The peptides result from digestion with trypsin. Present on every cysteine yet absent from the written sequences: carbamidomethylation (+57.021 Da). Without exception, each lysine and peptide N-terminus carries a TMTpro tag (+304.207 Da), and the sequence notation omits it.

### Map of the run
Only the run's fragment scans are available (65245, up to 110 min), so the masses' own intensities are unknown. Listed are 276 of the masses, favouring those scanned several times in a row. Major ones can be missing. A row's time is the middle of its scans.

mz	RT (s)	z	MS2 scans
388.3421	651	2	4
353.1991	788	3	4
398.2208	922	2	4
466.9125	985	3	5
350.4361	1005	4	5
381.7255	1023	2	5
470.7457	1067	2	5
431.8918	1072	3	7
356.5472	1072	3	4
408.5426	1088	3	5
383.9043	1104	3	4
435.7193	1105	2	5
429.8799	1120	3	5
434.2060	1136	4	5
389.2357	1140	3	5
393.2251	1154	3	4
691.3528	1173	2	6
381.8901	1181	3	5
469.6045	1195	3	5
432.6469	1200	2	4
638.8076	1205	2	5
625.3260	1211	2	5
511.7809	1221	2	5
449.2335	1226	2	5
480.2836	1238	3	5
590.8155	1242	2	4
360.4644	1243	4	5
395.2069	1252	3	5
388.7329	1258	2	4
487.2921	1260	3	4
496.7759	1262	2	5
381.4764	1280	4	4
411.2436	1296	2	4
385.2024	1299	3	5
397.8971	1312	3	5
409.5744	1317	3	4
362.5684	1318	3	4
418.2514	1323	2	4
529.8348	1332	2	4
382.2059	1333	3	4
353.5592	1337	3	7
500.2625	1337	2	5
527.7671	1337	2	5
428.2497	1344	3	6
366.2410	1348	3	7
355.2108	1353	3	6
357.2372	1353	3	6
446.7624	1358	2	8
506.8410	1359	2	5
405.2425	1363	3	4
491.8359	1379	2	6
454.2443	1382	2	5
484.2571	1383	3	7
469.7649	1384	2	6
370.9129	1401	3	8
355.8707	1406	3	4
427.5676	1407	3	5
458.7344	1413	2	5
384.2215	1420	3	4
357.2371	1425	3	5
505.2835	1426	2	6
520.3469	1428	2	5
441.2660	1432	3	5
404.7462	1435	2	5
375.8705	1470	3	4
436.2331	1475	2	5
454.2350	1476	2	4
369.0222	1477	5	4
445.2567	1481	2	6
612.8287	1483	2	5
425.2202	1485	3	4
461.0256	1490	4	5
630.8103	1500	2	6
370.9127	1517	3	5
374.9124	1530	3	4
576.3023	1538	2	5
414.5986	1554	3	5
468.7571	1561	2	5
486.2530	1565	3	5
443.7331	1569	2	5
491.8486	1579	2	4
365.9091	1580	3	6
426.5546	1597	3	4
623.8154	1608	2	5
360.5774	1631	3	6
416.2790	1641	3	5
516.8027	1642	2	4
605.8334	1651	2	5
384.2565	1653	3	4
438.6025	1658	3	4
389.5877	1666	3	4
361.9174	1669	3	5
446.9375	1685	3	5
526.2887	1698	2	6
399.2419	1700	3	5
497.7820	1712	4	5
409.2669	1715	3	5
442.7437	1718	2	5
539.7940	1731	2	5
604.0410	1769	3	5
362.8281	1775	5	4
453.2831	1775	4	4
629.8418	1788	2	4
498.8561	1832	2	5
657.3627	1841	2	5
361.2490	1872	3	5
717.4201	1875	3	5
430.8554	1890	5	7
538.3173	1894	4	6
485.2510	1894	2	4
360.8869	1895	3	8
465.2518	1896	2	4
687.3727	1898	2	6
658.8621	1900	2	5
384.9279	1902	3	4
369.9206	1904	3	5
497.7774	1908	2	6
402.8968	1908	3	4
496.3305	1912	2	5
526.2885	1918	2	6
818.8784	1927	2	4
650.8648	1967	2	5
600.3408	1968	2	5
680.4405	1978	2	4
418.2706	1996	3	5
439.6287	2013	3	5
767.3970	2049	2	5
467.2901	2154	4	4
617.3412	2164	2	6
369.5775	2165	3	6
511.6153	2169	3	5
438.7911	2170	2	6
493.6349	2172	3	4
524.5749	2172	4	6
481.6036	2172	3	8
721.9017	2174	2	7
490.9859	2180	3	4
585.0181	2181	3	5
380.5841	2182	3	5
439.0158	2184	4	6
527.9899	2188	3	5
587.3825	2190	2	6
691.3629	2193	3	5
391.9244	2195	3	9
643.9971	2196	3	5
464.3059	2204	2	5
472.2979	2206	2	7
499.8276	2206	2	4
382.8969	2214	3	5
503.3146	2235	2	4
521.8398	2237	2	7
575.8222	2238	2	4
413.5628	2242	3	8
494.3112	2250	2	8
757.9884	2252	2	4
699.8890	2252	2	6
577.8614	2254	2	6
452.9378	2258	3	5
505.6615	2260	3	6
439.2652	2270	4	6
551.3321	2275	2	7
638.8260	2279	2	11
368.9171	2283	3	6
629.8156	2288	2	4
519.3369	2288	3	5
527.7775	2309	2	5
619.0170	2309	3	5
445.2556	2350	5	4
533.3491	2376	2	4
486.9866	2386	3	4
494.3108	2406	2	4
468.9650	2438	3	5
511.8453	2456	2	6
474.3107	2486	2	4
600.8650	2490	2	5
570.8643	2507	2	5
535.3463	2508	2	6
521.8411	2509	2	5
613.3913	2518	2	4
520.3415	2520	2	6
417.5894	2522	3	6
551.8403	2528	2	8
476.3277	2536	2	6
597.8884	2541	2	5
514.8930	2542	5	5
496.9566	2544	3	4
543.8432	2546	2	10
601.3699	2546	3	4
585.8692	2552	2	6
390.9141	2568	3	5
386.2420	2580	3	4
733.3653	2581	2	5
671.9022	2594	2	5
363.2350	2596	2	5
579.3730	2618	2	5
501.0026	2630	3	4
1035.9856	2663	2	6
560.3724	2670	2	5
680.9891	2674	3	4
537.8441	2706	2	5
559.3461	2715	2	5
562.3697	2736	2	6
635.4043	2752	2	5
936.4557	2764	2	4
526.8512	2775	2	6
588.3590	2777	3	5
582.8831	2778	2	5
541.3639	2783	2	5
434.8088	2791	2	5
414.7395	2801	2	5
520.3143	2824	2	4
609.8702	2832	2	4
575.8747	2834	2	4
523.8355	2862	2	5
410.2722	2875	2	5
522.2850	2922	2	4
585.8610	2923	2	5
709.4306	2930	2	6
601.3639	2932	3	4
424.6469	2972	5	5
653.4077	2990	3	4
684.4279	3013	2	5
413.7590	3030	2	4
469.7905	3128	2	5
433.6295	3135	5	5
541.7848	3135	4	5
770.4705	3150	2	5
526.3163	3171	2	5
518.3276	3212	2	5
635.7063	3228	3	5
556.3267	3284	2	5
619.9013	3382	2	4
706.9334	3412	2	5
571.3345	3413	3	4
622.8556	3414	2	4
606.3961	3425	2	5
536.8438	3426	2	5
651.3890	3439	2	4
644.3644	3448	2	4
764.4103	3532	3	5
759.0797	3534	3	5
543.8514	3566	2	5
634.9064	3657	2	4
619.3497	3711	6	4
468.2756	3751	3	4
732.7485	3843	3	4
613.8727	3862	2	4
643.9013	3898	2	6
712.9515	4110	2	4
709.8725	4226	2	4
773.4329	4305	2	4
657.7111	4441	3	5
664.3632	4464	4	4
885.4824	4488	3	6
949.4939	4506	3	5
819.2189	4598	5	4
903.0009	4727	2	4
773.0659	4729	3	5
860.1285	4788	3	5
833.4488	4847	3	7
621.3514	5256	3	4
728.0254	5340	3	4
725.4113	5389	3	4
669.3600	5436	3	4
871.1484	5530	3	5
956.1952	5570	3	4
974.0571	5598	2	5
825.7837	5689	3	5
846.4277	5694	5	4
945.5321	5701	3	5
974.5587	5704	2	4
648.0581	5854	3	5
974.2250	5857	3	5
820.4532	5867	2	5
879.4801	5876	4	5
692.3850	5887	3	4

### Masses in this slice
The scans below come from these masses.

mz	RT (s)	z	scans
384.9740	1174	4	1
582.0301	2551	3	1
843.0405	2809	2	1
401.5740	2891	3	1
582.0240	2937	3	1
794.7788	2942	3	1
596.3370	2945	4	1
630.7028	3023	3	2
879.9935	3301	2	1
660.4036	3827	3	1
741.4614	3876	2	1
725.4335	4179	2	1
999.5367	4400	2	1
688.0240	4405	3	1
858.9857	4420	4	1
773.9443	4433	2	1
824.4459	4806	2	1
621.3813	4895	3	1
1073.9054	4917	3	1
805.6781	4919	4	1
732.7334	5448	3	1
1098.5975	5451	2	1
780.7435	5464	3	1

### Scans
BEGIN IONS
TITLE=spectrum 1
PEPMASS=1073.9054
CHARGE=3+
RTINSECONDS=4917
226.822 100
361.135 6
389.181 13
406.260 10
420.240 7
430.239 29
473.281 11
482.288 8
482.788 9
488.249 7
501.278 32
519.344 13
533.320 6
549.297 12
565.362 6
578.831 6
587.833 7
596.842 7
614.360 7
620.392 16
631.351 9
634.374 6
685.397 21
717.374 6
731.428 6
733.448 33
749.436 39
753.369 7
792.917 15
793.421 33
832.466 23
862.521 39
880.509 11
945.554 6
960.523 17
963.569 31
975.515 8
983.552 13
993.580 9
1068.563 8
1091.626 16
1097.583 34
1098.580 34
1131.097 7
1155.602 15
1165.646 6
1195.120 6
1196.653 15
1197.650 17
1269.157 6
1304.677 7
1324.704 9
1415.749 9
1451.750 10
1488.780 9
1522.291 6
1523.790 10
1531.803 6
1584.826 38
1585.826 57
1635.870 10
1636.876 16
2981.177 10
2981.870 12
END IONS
Peak annotations:
361.14  int. TSGD
389.18  int. PYQ
406.26  b1
430.24  y4
488.25  int. PYQV
501.28  y5
519.34  b2
549.30  y10++
614.36  y6
620.39  b3
685.40  y7
731.43  b4-H2O
749.44  b4
753.37  int. PYQVHQ
792.92  y14++
832.47  y8
862.52  b5
945.55  b6-H2O
960.52  y9
963.57  b6
1091.63  b7
1097.58  y10
1098.58  y10 13C
1196.65  y11
1197.65  y11 13C
1324.70  y12
1451.75  b11
1584.83  y14
1585.83  y14 13C
1635.87  b13
1636.88  b13 13C
Rank 1: TLTELTQTSGDALPYQVHQFAIAPASR - 0.99

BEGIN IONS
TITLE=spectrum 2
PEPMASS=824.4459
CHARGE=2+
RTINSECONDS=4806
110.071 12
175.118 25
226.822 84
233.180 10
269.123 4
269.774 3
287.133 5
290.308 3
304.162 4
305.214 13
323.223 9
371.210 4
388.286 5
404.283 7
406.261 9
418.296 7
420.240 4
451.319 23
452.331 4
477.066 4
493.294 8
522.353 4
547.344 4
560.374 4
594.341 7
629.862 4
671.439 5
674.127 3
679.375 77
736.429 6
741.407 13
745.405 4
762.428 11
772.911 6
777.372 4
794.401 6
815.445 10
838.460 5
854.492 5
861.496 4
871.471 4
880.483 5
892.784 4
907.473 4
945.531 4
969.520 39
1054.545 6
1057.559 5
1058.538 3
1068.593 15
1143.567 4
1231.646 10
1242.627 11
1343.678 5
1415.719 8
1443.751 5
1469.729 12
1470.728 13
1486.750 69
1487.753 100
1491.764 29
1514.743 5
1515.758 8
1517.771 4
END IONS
Peak annotations:
175.12  y1
287.13  y2-NH3
304.16  y2
305.21  whole tag
406.26  b1
493.29  b2
594.34  b3
679.38  y5
741.41  b4
777.37  y6-NH3
794.40  y6
815.45  prec-H2O++
854.49  b5
907.47  y7
969.52  b6
1054.55  y8
1068.59  b7
1231.65  b8
1242.63  y10
Rank 1: TSTFLDVYIER - 0.99

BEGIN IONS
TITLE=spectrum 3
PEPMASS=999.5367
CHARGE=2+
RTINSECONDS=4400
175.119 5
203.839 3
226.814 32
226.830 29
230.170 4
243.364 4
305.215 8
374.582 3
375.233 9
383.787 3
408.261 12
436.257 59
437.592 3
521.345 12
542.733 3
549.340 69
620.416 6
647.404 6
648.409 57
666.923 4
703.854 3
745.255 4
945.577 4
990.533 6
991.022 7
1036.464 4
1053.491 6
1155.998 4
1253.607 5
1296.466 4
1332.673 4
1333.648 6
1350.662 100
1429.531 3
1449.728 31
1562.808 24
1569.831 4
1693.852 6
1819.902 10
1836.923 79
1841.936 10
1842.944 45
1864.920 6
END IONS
Peak annotations:
175.12  y1
305.22  whole tag
375.23  y3
408.26  a1
436.26  b1
521.35  a2
549.34  b2
620.42  a3
648.41  b3
945.58  b6
990.53  prec-H2O++
991.02  prec-NH3++
1036.46  y9-NH3
1053.49  y9
1253.61  y11
1332.67  y12-H2O
1333.65  y12-NH3
1350.66  y12
1449.73  y13
1562.81  y14
1693.85  b13-NH3
Rank 1: MIVPTVNNSYAESLR - 0.99

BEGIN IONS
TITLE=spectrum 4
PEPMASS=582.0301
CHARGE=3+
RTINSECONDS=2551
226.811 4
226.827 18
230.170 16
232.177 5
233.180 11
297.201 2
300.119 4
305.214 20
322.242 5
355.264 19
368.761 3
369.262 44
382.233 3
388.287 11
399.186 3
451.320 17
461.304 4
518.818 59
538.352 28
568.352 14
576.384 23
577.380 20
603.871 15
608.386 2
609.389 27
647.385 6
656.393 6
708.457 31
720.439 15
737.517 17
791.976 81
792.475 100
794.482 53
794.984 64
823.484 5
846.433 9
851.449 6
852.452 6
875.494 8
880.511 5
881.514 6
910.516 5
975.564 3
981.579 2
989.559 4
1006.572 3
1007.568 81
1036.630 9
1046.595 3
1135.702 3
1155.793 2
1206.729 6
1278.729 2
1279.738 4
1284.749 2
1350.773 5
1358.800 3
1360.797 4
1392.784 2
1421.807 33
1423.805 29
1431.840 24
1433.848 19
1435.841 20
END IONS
Peak annotations:
300.12  int. PSD
305.21  whole tag
369.26  b1++
399.19  int. PSDV
451.32  y1
461.30  b3++
518.82  b4++
538.35  y2
568.35  b5++
603.87  b6++
609.39  y3
647.39  b7++
708.46  y4
737.52  b1
823.48  y5
910.52  y6
989.56  y7-H2O
1007.57  y7
1036.63  b4
1135.70  b5
1206.73  b6
Rank 1: KPSDVASK - 0.99

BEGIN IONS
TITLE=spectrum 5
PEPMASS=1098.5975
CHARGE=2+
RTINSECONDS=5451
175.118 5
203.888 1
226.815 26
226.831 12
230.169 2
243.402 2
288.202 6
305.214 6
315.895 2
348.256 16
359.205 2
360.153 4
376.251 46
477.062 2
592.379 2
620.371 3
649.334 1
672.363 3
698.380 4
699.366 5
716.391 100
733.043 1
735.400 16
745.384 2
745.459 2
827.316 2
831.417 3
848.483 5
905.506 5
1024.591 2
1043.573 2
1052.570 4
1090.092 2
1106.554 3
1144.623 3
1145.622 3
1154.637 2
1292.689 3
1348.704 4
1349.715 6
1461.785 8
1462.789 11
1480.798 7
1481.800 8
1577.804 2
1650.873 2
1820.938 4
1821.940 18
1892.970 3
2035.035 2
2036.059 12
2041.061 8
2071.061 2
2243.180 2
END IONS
Peak annotations:
175.12  y1
288.20  y2
305.21  whole tag
348.26  a1
360.15  int. PFD
376.25  b1
592.38  a3
620.37  b3
698.38  y6-H2O
699.37  y6-NH3
716.39  y6
735.40  b4
831.42  y7
848.48  b5
905.51  b6
1043.57  y9
1052.57  b7
1144.62  y10
1145.62  y10 13C
1348.70  y12
1349.72  y12 13C
1461.79  y13
1462.79  b11-H2O
1480.80  b11
1481.80  b11 13C
1820.94  y16
Rank 1: APFDLGFTVIDPTTELR - 0.99

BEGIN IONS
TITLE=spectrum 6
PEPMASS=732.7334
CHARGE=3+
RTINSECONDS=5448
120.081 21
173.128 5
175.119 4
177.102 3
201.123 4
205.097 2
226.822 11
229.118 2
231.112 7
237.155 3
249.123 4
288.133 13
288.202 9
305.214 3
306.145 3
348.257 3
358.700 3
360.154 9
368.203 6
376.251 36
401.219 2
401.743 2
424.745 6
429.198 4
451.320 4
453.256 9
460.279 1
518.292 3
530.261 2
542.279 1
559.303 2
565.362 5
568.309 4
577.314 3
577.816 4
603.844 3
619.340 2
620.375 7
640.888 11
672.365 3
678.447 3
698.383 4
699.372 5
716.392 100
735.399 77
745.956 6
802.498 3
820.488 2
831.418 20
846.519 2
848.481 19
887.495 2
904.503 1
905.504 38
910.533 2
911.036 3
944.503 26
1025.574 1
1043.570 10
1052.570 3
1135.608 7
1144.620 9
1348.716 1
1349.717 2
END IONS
The same neutral mass as scan 5, in a different charge state and at about the same time. Shared peaks include that scan's b7, y1, y2, y6, y7, y9, y10 and y12.
Peak annotations:
120.08  immonium F
173.13  int. TV-CO
175.12  y1
177.10  int. GF-CO
201.12  int. TV
205.10  int. GF
229.12  int. DL
231.11  int. FT-H2O
249.12  int. FT
288.13  int. GFT-H2O
288.20  y2
305.21  whole tag
306.15  int. GFT
348.26  a1
358.70  y6++
360.15  int. PFD
376.25  b1
429.20  int. PTTE
518.29  y4
530.26  int. PFDLG
542.28  int. PTTEL
619.34  y5
620.38  b3
698.38  y6-H2O
699.37  y6-NH3
716.39  y6
735.40  b4
820.49  a5
831.42  y7
848.48  b5
887.50  b6-H2O
905.50  b6
944.50  y8
1043.57  y9
1052.57  b7
1135.61  b8-H2O
1144.62  y10
1348.72  y12
1349.72  y12 13C
Rank 1: APFDLGFTVIDPTTELR - 0.99

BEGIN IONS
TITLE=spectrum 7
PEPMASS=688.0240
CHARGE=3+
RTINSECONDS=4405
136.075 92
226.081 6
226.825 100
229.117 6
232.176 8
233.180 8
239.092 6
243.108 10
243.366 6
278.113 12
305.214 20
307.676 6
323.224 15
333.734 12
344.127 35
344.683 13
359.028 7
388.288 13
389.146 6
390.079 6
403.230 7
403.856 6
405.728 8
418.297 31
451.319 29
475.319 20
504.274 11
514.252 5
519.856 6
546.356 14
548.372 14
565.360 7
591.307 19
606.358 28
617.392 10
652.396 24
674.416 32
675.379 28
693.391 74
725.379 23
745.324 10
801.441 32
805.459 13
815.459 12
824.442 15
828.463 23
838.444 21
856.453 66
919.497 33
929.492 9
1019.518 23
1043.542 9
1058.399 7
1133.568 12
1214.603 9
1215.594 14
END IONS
Peak annotations:
136.08  immonium Y
229.12  int. ID
243.11  int. NQ
278.11  int. YN
305.21  whole tag
344.68  y6++
403.23  y3
418.30  b1
475.32  b2
504.27  y4
514.25  int. PSTID
591.31  y5
606.36  b3
675.38  b4-H2O
693.39  b4
801.44  y7
828.46  a5
838.44  b5-H2O
856.45  b5
929.49  y8
1019.52  b6
1043.54  y9
1133.57  b7
Rank 1: IGMSYYNQLPSTIDR - 0.99

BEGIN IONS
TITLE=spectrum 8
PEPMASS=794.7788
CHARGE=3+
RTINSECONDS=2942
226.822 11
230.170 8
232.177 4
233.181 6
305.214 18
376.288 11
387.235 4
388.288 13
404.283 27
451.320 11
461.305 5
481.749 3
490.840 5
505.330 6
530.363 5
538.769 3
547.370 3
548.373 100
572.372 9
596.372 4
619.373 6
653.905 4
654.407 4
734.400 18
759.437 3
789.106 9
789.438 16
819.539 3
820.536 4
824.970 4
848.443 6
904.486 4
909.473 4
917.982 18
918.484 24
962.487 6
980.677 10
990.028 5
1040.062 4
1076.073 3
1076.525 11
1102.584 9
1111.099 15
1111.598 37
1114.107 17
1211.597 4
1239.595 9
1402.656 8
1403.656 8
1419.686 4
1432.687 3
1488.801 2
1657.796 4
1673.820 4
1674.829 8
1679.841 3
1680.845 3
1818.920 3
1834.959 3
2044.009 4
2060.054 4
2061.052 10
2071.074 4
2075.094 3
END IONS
Peak annotations:
305.21  whole tag
376.29  a1
404.28  b1
451.32  y1
490.84  y3++
505.33  b2
530.36  y2-H2O
548.37  y2
572.37  y4++
596.37  int. YK
619.37  b3
653.91  y5++
654.41  y5++ 13C
734.40  b4
759.44  y7-NH3++
789.11  prec-NH3+++
789.44  prec-NH3+++ 13C
824.97  y8++
848.44  b5
909.47  b10-NH3++
917.98  b10++
918.48  b10++ 13C
962.49  b6
980.68  y3
990.03  y11++
1076.53  b7
1211.60  a8
1239.60  b8
1402.66  b9
1403.66  b9 13C
1834.96  b10
Rank 1: VTNDNNNYYKPK - 0.99

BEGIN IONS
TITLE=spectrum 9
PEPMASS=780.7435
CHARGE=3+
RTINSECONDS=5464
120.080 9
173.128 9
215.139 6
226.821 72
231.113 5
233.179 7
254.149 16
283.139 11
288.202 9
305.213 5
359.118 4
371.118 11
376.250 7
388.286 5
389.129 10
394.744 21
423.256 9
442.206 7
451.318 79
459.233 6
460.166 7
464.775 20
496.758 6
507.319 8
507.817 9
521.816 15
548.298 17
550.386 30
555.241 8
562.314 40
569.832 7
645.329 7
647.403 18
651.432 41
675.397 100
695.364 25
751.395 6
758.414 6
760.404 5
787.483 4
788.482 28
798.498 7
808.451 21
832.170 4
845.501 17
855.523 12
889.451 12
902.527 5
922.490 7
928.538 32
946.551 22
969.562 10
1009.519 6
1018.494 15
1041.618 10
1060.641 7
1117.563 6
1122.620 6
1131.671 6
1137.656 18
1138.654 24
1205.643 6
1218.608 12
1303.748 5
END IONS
Peak annotations:
120.08  immonium F
288.20  y2
305.21  whole tag
548.30  b2
645.33  y5
695.36  b3
758.41  y6
808.45  b4
889.45  y7
922.49  b5
1009.52  b6
1018.49  y8
1117.56  y9
1122.62  b7
1205.64  b8-H2O
1218.61  y10
Rank 1: QDFLNSLTVEMLNQDLR - 0.99
Another precursor seems to contribute: AEGILGTIAGDDTIFTTPANGFTVK/4 at m/z 780.18, with y1 451.32, y2 550.39, b3 562.31, y3 651.43, b4 675.40, b5 788.48, y4 798.50, b6 845.50, y5 855.52, b7 946.55, y6 969.56, y8 1137.66

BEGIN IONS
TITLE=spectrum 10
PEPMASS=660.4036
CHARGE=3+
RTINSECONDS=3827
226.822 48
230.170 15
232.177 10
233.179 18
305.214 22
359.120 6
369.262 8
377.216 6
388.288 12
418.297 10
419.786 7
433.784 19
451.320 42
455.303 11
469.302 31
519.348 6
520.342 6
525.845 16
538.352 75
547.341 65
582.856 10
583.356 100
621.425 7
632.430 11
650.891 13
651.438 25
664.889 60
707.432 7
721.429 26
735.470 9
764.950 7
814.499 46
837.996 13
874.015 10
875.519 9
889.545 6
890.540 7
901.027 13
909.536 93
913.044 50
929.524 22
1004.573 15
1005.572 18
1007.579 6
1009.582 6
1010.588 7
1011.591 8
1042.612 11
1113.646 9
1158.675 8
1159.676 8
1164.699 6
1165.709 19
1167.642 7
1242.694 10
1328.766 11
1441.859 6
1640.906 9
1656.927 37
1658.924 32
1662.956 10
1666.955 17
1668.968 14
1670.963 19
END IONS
Peak annotations:
305.21  whole tag
369.26  b1++
433.78  b2++
451.32  y1
469.30  b3++
520.34  y2-H2O
525.85  b4++
538.35  y2
583.36  b5++
651.44  y3
664.89  b6++
721.43  b7++
764.95  b8++
814.50  y4
929.52  y5
1042.61  y6
1113.65  y7
1165.71  b5
1242.69  y8
1328.77  b6
1441.86  b7
Rank 1: KEALDYISK - 0.99

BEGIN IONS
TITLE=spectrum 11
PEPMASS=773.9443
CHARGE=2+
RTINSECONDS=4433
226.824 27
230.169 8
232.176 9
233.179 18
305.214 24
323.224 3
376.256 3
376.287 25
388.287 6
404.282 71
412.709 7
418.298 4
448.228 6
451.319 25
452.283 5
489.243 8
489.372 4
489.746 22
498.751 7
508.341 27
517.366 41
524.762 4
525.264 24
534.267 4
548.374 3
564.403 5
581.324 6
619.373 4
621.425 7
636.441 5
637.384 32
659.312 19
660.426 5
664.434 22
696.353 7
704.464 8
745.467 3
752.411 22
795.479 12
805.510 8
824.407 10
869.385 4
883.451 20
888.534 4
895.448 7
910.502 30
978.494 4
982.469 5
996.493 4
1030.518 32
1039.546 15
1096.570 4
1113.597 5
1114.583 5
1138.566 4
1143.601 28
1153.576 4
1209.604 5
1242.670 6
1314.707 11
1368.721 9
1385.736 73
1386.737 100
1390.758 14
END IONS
Peak annotations:
305.21  whole tag
376.29  a1
404.28  b1
451.32  y1
489.37  a2
508.34  y2
517.37  b2
619.37  y3-H2O
636.44  a3
637.38  y3
664.43  b3
752.41  y4
795.48  b4
883.45  y5
910.50  b5
1030.52  y6
1039.55  b6
1096.57  b7
1143.60  y7
Rank 1: VIFMDEGK - 0.99

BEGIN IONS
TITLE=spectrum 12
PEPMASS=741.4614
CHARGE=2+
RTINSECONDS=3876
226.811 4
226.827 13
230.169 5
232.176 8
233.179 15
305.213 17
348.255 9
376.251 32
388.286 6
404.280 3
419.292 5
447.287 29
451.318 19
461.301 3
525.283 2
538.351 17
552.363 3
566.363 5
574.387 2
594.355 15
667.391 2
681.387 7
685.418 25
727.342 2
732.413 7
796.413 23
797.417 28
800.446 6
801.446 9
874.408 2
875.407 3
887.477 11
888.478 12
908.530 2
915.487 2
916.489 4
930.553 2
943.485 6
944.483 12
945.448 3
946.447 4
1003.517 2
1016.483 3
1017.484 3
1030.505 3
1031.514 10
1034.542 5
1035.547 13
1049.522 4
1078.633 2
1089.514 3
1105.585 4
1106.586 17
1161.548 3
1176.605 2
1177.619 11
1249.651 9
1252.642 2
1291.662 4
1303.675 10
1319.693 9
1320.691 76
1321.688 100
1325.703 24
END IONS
Peak annotations:
305.21  whole tag
404.28  b1
451.32  y1
461.30  b2
552.36  y2
574.39  b3
667.39  y3
908.53  y5
930.55  b6
1078.63  y7
Rank 1: VGILQDTK - 0.90
Another precursor seems to contribute: AAFSDFSK/2 at m/z 740.92, with b2 447.29, y2 538.35, b3 594.36, b4 681.39, y3 685.42, b5 796.41, y4 800.45, y5 887.48, b6 943.49, b7 1030.51, y6 1034.54, y7 1105.59

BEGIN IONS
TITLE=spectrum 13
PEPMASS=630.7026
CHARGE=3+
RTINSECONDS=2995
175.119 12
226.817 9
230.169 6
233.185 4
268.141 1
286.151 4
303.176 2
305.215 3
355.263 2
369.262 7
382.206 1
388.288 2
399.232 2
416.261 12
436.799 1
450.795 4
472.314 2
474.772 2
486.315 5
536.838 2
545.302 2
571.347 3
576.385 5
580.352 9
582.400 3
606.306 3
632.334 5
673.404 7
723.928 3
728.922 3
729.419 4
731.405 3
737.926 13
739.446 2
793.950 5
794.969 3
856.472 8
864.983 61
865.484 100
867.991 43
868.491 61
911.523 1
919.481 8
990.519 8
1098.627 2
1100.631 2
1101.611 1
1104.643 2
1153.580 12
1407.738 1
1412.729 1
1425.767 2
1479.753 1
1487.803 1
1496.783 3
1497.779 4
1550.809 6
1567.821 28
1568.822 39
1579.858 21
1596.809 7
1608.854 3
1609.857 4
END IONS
Peak annotations:
175.12  y1
286.15  y2-NH3
303.18  y2
305.22  whole tag
369.26  b1++
399.23  y3-NH3
416.26  y3
450.80  b2++
486.32  b3++
536.84  b4++
545.30  y4
571.35  b5-H2O++
580.35  b5++
632.33  y5
673.40  b7++
728.92  b8-H2O++
729.42  b8-NH3++
731.41  y6
737.93  b8++
919.48  y8
990.52  y9
1153.58  y10
Rank 1: KYATSVSELQR - 0.99

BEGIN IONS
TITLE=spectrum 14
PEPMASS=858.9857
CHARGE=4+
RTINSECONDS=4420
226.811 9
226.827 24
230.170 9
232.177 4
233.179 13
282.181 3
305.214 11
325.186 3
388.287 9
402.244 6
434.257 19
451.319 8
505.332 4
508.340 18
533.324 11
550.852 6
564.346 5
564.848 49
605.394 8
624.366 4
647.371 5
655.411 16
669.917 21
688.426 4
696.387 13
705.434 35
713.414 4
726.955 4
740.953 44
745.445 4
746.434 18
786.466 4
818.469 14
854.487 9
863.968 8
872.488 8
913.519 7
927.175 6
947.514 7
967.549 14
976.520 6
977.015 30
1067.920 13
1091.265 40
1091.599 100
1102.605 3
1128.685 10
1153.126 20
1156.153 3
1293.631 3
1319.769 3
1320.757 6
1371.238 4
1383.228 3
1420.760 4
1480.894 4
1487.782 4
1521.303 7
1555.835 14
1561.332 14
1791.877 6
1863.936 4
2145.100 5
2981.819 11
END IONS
Peak annotations:
282.18  int. PLA
305.21  whole tag
434.26  b1
451.32  y1
505.33  a2
508.34  y2
533.32  b2
564.85  b4++
655.41  y3
669.92  b6++
696.39  b3
705.43  b7++
740.95  b8++
786.47  b13+++
818.47  y4
854.49  prec-H2O++++
863.97  y9++
872.49  b15+++
947.51  y5
977.02  y11++
1128.69  b4
1153.13  y15++
1480.89  b8
Rank 1: EVYKPLAAPEMSKEEYFGK - 0.99

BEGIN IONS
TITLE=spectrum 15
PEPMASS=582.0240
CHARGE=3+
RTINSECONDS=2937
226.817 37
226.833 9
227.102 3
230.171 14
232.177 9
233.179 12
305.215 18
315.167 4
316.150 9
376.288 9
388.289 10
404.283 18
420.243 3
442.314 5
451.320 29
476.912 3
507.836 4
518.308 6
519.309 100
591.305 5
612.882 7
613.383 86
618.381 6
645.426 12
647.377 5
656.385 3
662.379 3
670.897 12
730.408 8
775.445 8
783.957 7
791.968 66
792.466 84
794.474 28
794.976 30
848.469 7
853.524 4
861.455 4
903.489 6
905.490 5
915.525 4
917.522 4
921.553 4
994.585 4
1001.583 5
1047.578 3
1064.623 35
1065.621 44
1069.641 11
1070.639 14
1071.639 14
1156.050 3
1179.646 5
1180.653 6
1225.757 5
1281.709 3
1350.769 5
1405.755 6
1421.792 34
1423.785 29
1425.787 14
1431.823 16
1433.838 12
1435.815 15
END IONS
Peak annotations:
305.22  whole tag
376.29  a1
404.28  b1
442.31  y2++
451.32  y1
507.84  y3++
519.31  b2
613.38  y5++
647.38  b6++
662.38  y6-NH3++
670.90  y6++
730.41  b4
775.45  int. PNMK
1225.76  y5
Rank 1: VDPNMKK - 0.99

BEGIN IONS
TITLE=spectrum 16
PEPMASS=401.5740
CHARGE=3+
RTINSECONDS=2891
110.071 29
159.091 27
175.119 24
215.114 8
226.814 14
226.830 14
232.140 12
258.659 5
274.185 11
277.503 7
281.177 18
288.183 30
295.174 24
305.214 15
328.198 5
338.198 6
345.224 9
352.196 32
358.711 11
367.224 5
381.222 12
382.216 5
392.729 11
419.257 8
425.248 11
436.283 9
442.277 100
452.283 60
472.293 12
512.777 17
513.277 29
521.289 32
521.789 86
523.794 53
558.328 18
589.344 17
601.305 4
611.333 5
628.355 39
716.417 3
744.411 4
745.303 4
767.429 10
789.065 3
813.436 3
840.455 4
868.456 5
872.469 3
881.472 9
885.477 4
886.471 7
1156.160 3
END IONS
Peak annotations:
159.09  immonium W
175.12  y1
215.11  y2-NH3
232.14  y2
288.18  b2++
305.21  whole tag
328.20  y3-NH3
345.22  y3
381.22  b3++
392.73  y6++
419.26  b1
425.25  y4-NH3
442.28  y4
558.33  b2-NH3
611.33  y5-NH3
628.36  y5
744.41  b3-NH3
767.43  y6-NH3
Rank 1: NRWPLGR - 0.99

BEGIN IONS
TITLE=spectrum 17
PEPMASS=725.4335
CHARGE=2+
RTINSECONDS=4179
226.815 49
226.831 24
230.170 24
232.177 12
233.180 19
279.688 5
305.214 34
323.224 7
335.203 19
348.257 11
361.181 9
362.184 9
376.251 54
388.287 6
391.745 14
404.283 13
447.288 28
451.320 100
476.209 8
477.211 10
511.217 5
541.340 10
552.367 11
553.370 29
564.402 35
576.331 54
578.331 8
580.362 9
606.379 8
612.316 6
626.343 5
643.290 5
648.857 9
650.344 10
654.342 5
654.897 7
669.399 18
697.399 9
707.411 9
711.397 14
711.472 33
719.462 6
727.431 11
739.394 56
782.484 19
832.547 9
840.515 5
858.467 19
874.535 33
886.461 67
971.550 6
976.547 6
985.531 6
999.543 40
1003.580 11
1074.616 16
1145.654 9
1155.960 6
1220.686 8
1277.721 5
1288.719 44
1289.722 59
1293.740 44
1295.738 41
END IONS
Peak annotations:
305.21  whole tag
348.26  a1
376.25  b1
447.29  b2
451.32  y1
511.22  int. AEYF
564.40  y2
576.33  b3
711.40  a4
711.47  y3
739.39  b4
858.47  a5
874.54  y4
886.46  b5
971.55  a6
999.54  b6
1003.58  y5
1074.62  y6
Rank 1: AAEYFIK - 0.99

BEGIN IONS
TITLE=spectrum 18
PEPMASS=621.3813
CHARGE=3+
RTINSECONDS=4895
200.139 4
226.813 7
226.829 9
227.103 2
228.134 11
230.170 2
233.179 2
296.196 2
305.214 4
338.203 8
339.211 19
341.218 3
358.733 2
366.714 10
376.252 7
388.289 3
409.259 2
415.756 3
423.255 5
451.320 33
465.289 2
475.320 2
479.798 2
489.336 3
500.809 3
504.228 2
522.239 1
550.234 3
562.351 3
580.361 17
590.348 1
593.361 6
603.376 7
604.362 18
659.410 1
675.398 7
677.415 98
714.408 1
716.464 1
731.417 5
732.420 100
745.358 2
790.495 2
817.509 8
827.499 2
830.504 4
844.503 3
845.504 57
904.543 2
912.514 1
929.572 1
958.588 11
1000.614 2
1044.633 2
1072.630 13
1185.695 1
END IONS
Peak annotations:
200.14  int. LN-CO
227.10  int. PE
228.13  int. LN
305.21  whole tag
339.21  y3++
341.22  int. ILN
376.25  b1
451.32  y1
489.34  b2
562.35  y2-H2O
580.36  y2
604.36  b3
659.41  y3-H2O
675.40  b4
677.42  y3
714.41  b5-H2O
732.42  b5
790.50  y4
817.51  a6
827.50  b6-H2O
845.50  b6
904.54  y5
958.59  b7
1044.63  a8
1072.63  b8
Rank 1: ALDAGILNIPEK - 0.99

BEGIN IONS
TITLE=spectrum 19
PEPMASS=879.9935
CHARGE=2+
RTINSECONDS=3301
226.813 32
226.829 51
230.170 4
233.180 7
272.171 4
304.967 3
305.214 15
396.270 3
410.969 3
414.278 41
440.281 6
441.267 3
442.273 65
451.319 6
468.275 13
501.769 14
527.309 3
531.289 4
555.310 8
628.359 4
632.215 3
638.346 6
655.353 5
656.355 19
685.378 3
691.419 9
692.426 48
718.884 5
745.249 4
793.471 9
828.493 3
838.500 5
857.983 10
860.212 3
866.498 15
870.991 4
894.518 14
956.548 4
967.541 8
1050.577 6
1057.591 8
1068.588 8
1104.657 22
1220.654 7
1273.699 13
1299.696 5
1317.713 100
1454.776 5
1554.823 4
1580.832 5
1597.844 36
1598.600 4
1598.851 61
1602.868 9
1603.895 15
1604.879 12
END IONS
Peak annotations:
272.17  y2
305.21  whole tag
414.28  a1
442.27  b1
501.77  b6++
531.29  y5
685.38  b10-NH3++
828.49  y8
870.99  prec-H2O++
956.55  y9
1057.59  y10
1220.65  y11
1299.70  y12-H2O
1317.71  y12
Rank 1: HPYTQALLSATPR - 0.99

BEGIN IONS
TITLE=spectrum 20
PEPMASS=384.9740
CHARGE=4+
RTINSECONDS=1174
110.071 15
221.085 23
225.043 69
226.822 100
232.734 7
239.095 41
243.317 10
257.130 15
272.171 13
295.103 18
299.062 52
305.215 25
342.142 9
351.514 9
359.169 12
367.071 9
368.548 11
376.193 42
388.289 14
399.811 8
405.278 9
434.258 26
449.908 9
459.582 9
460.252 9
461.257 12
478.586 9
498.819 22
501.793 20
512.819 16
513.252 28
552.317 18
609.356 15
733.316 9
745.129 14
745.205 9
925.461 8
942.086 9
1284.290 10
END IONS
Peak annotations:
110.07  immonium H
257.13  y4++
305.22  whole tag
359.17  y3-NH3
368.55  y7+++
376.19  y3
434.26  b1
501.79  y6++
512.82  b4++
513.25  y4
552.32  y7++
Rank 1: ETGKHNSR - 0.98

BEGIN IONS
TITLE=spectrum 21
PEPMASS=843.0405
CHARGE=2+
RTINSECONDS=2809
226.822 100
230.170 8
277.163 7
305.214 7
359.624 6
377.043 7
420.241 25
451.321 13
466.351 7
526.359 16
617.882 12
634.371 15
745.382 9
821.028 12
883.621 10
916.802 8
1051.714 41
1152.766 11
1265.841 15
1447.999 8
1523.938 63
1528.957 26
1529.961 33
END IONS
Peak annotations:
305.21  whole tag
420.24  b1
451.32  y1
526.36  y4++
617.88  b6++
634.37  b3
883.62  y2
1051.71  y4
1152.77  y5
1265.84  y6
Rank 1: DITPAKK - 0.98

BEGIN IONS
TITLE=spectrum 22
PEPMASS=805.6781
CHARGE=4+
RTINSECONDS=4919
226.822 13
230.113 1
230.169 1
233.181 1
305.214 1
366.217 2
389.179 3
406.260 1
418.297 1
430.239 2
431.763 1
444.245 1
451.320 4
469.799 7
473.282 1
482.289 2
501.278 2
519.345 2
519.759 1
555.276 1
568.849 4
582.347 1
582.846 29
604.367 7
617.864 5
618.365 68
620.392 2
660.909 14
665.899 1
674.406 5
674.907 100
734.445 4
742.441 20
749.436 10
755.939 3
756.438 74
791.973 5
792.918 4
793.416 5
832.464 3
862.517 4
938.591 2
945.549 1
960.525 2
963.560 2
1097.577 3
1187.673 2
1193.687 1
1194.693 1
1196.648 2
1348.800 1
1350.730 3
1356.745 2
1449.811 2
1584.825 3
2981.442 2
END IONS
The same neutral mass as scan 1, in a different charge state and at about the same time. The peaks in common include that scan's y4, y5, y8, y9, y10, y11, y14 and y14++.
Peak annotations:
305.21  whole tag
406.26  b1
430.24  y4
501.28  y5
519.35  b2
620.39  b3
749.44  b4
792.92  y14++
793.42  y14++ 13C
832.46  y8
862.52  b5
945.55  b6-H2O
960.53  y9
963.56  b6
1097.58  y10
1196.65  y11
1584.83  y14
Rank 1: TLTELTQTSGDALPYQVHQFAIAPASR - 0.90

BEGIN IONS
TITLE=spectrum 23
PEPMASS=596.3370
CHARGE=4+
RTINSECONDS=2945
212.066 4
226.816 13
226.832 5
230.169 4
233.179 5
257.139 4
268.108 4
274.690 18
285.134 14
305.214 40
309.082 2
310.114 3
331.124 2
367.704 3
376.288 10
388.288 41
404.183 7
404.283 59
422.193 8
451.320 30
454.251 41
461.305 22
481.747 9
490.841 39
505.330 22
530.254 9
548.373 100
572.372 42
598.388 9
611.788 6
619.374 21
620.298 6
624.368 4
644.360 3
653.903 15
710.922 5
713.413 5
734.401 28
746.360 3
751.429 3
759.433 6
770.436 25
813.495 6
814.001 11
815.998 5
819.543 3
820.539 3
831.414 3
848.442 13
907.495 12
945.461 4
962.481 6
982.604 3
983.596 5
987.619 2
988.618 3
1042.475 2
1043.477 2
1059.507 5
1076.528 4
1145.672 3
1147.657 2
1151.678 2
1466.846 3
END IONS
The same neutral mass as scan 8, at another charge and at about the same time. Shared peaks include that scan's b5, b6, b7, y1, y2, y3++, y4++ and y5++.
Peak annotations:
274.69  y2++
305.21  whole tag
331.12  int. TND
376.29  a1
404.28  b1
451.32  y1
490.84  y3++
505.33  b2
548.37  y2
572.37  y4++
619.37  b3
653.90  y5++
710.92  y6++
734.40  b4
759.43  y7-NH3++
831.41  b5-NH3
848.44  b5
945.46  b6-NH3
962.48  b6
1059.51  b7-NH3
1076.53  b7
Rank 1: VTNDNNNYYKPK - 0.99

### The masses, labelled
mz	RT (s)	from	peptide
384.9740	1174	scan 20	ETGKHNSR
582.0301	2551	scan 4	KPSDVASK
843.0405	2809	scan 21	DITPAKK
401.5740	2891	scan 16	NRWPLGR
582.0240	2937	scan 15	VDPNMKK
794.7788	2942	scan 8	VTNDNNNYYKPK
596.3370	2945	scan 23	VTNDNNNYYKPK
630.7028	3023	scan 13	KYATSVSELQR
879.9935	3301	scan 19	HPYTQALLSATPR
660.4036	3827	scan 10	KEALDYISK
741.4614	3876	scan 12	VGILQDTK
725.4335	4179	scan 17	AAEYFIK
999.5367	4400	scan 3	MIVPTVNNSYAESLR
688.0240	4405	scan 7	IGMSYYNQLPSTIDR
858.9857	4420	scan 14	EVYKPLAAPEMSKEEYFGK
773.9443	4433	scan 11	VIFMDEGK
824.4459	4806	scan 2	TSTFLDVYIER
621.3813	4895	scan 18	ALDAGILNIPEK
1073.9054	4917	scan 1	TLTELTQTSGDALPYQVHQFAIAPASR
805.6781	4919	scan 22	TLTELTQTSGDALPYQVHQFAIAPASR
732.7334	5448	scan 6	APFDLGFTVIDPTTELR
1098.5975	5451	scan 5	APFDLGFTVIDPTTELR
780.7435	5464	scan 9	QDFLNSLTVEMLNQDLR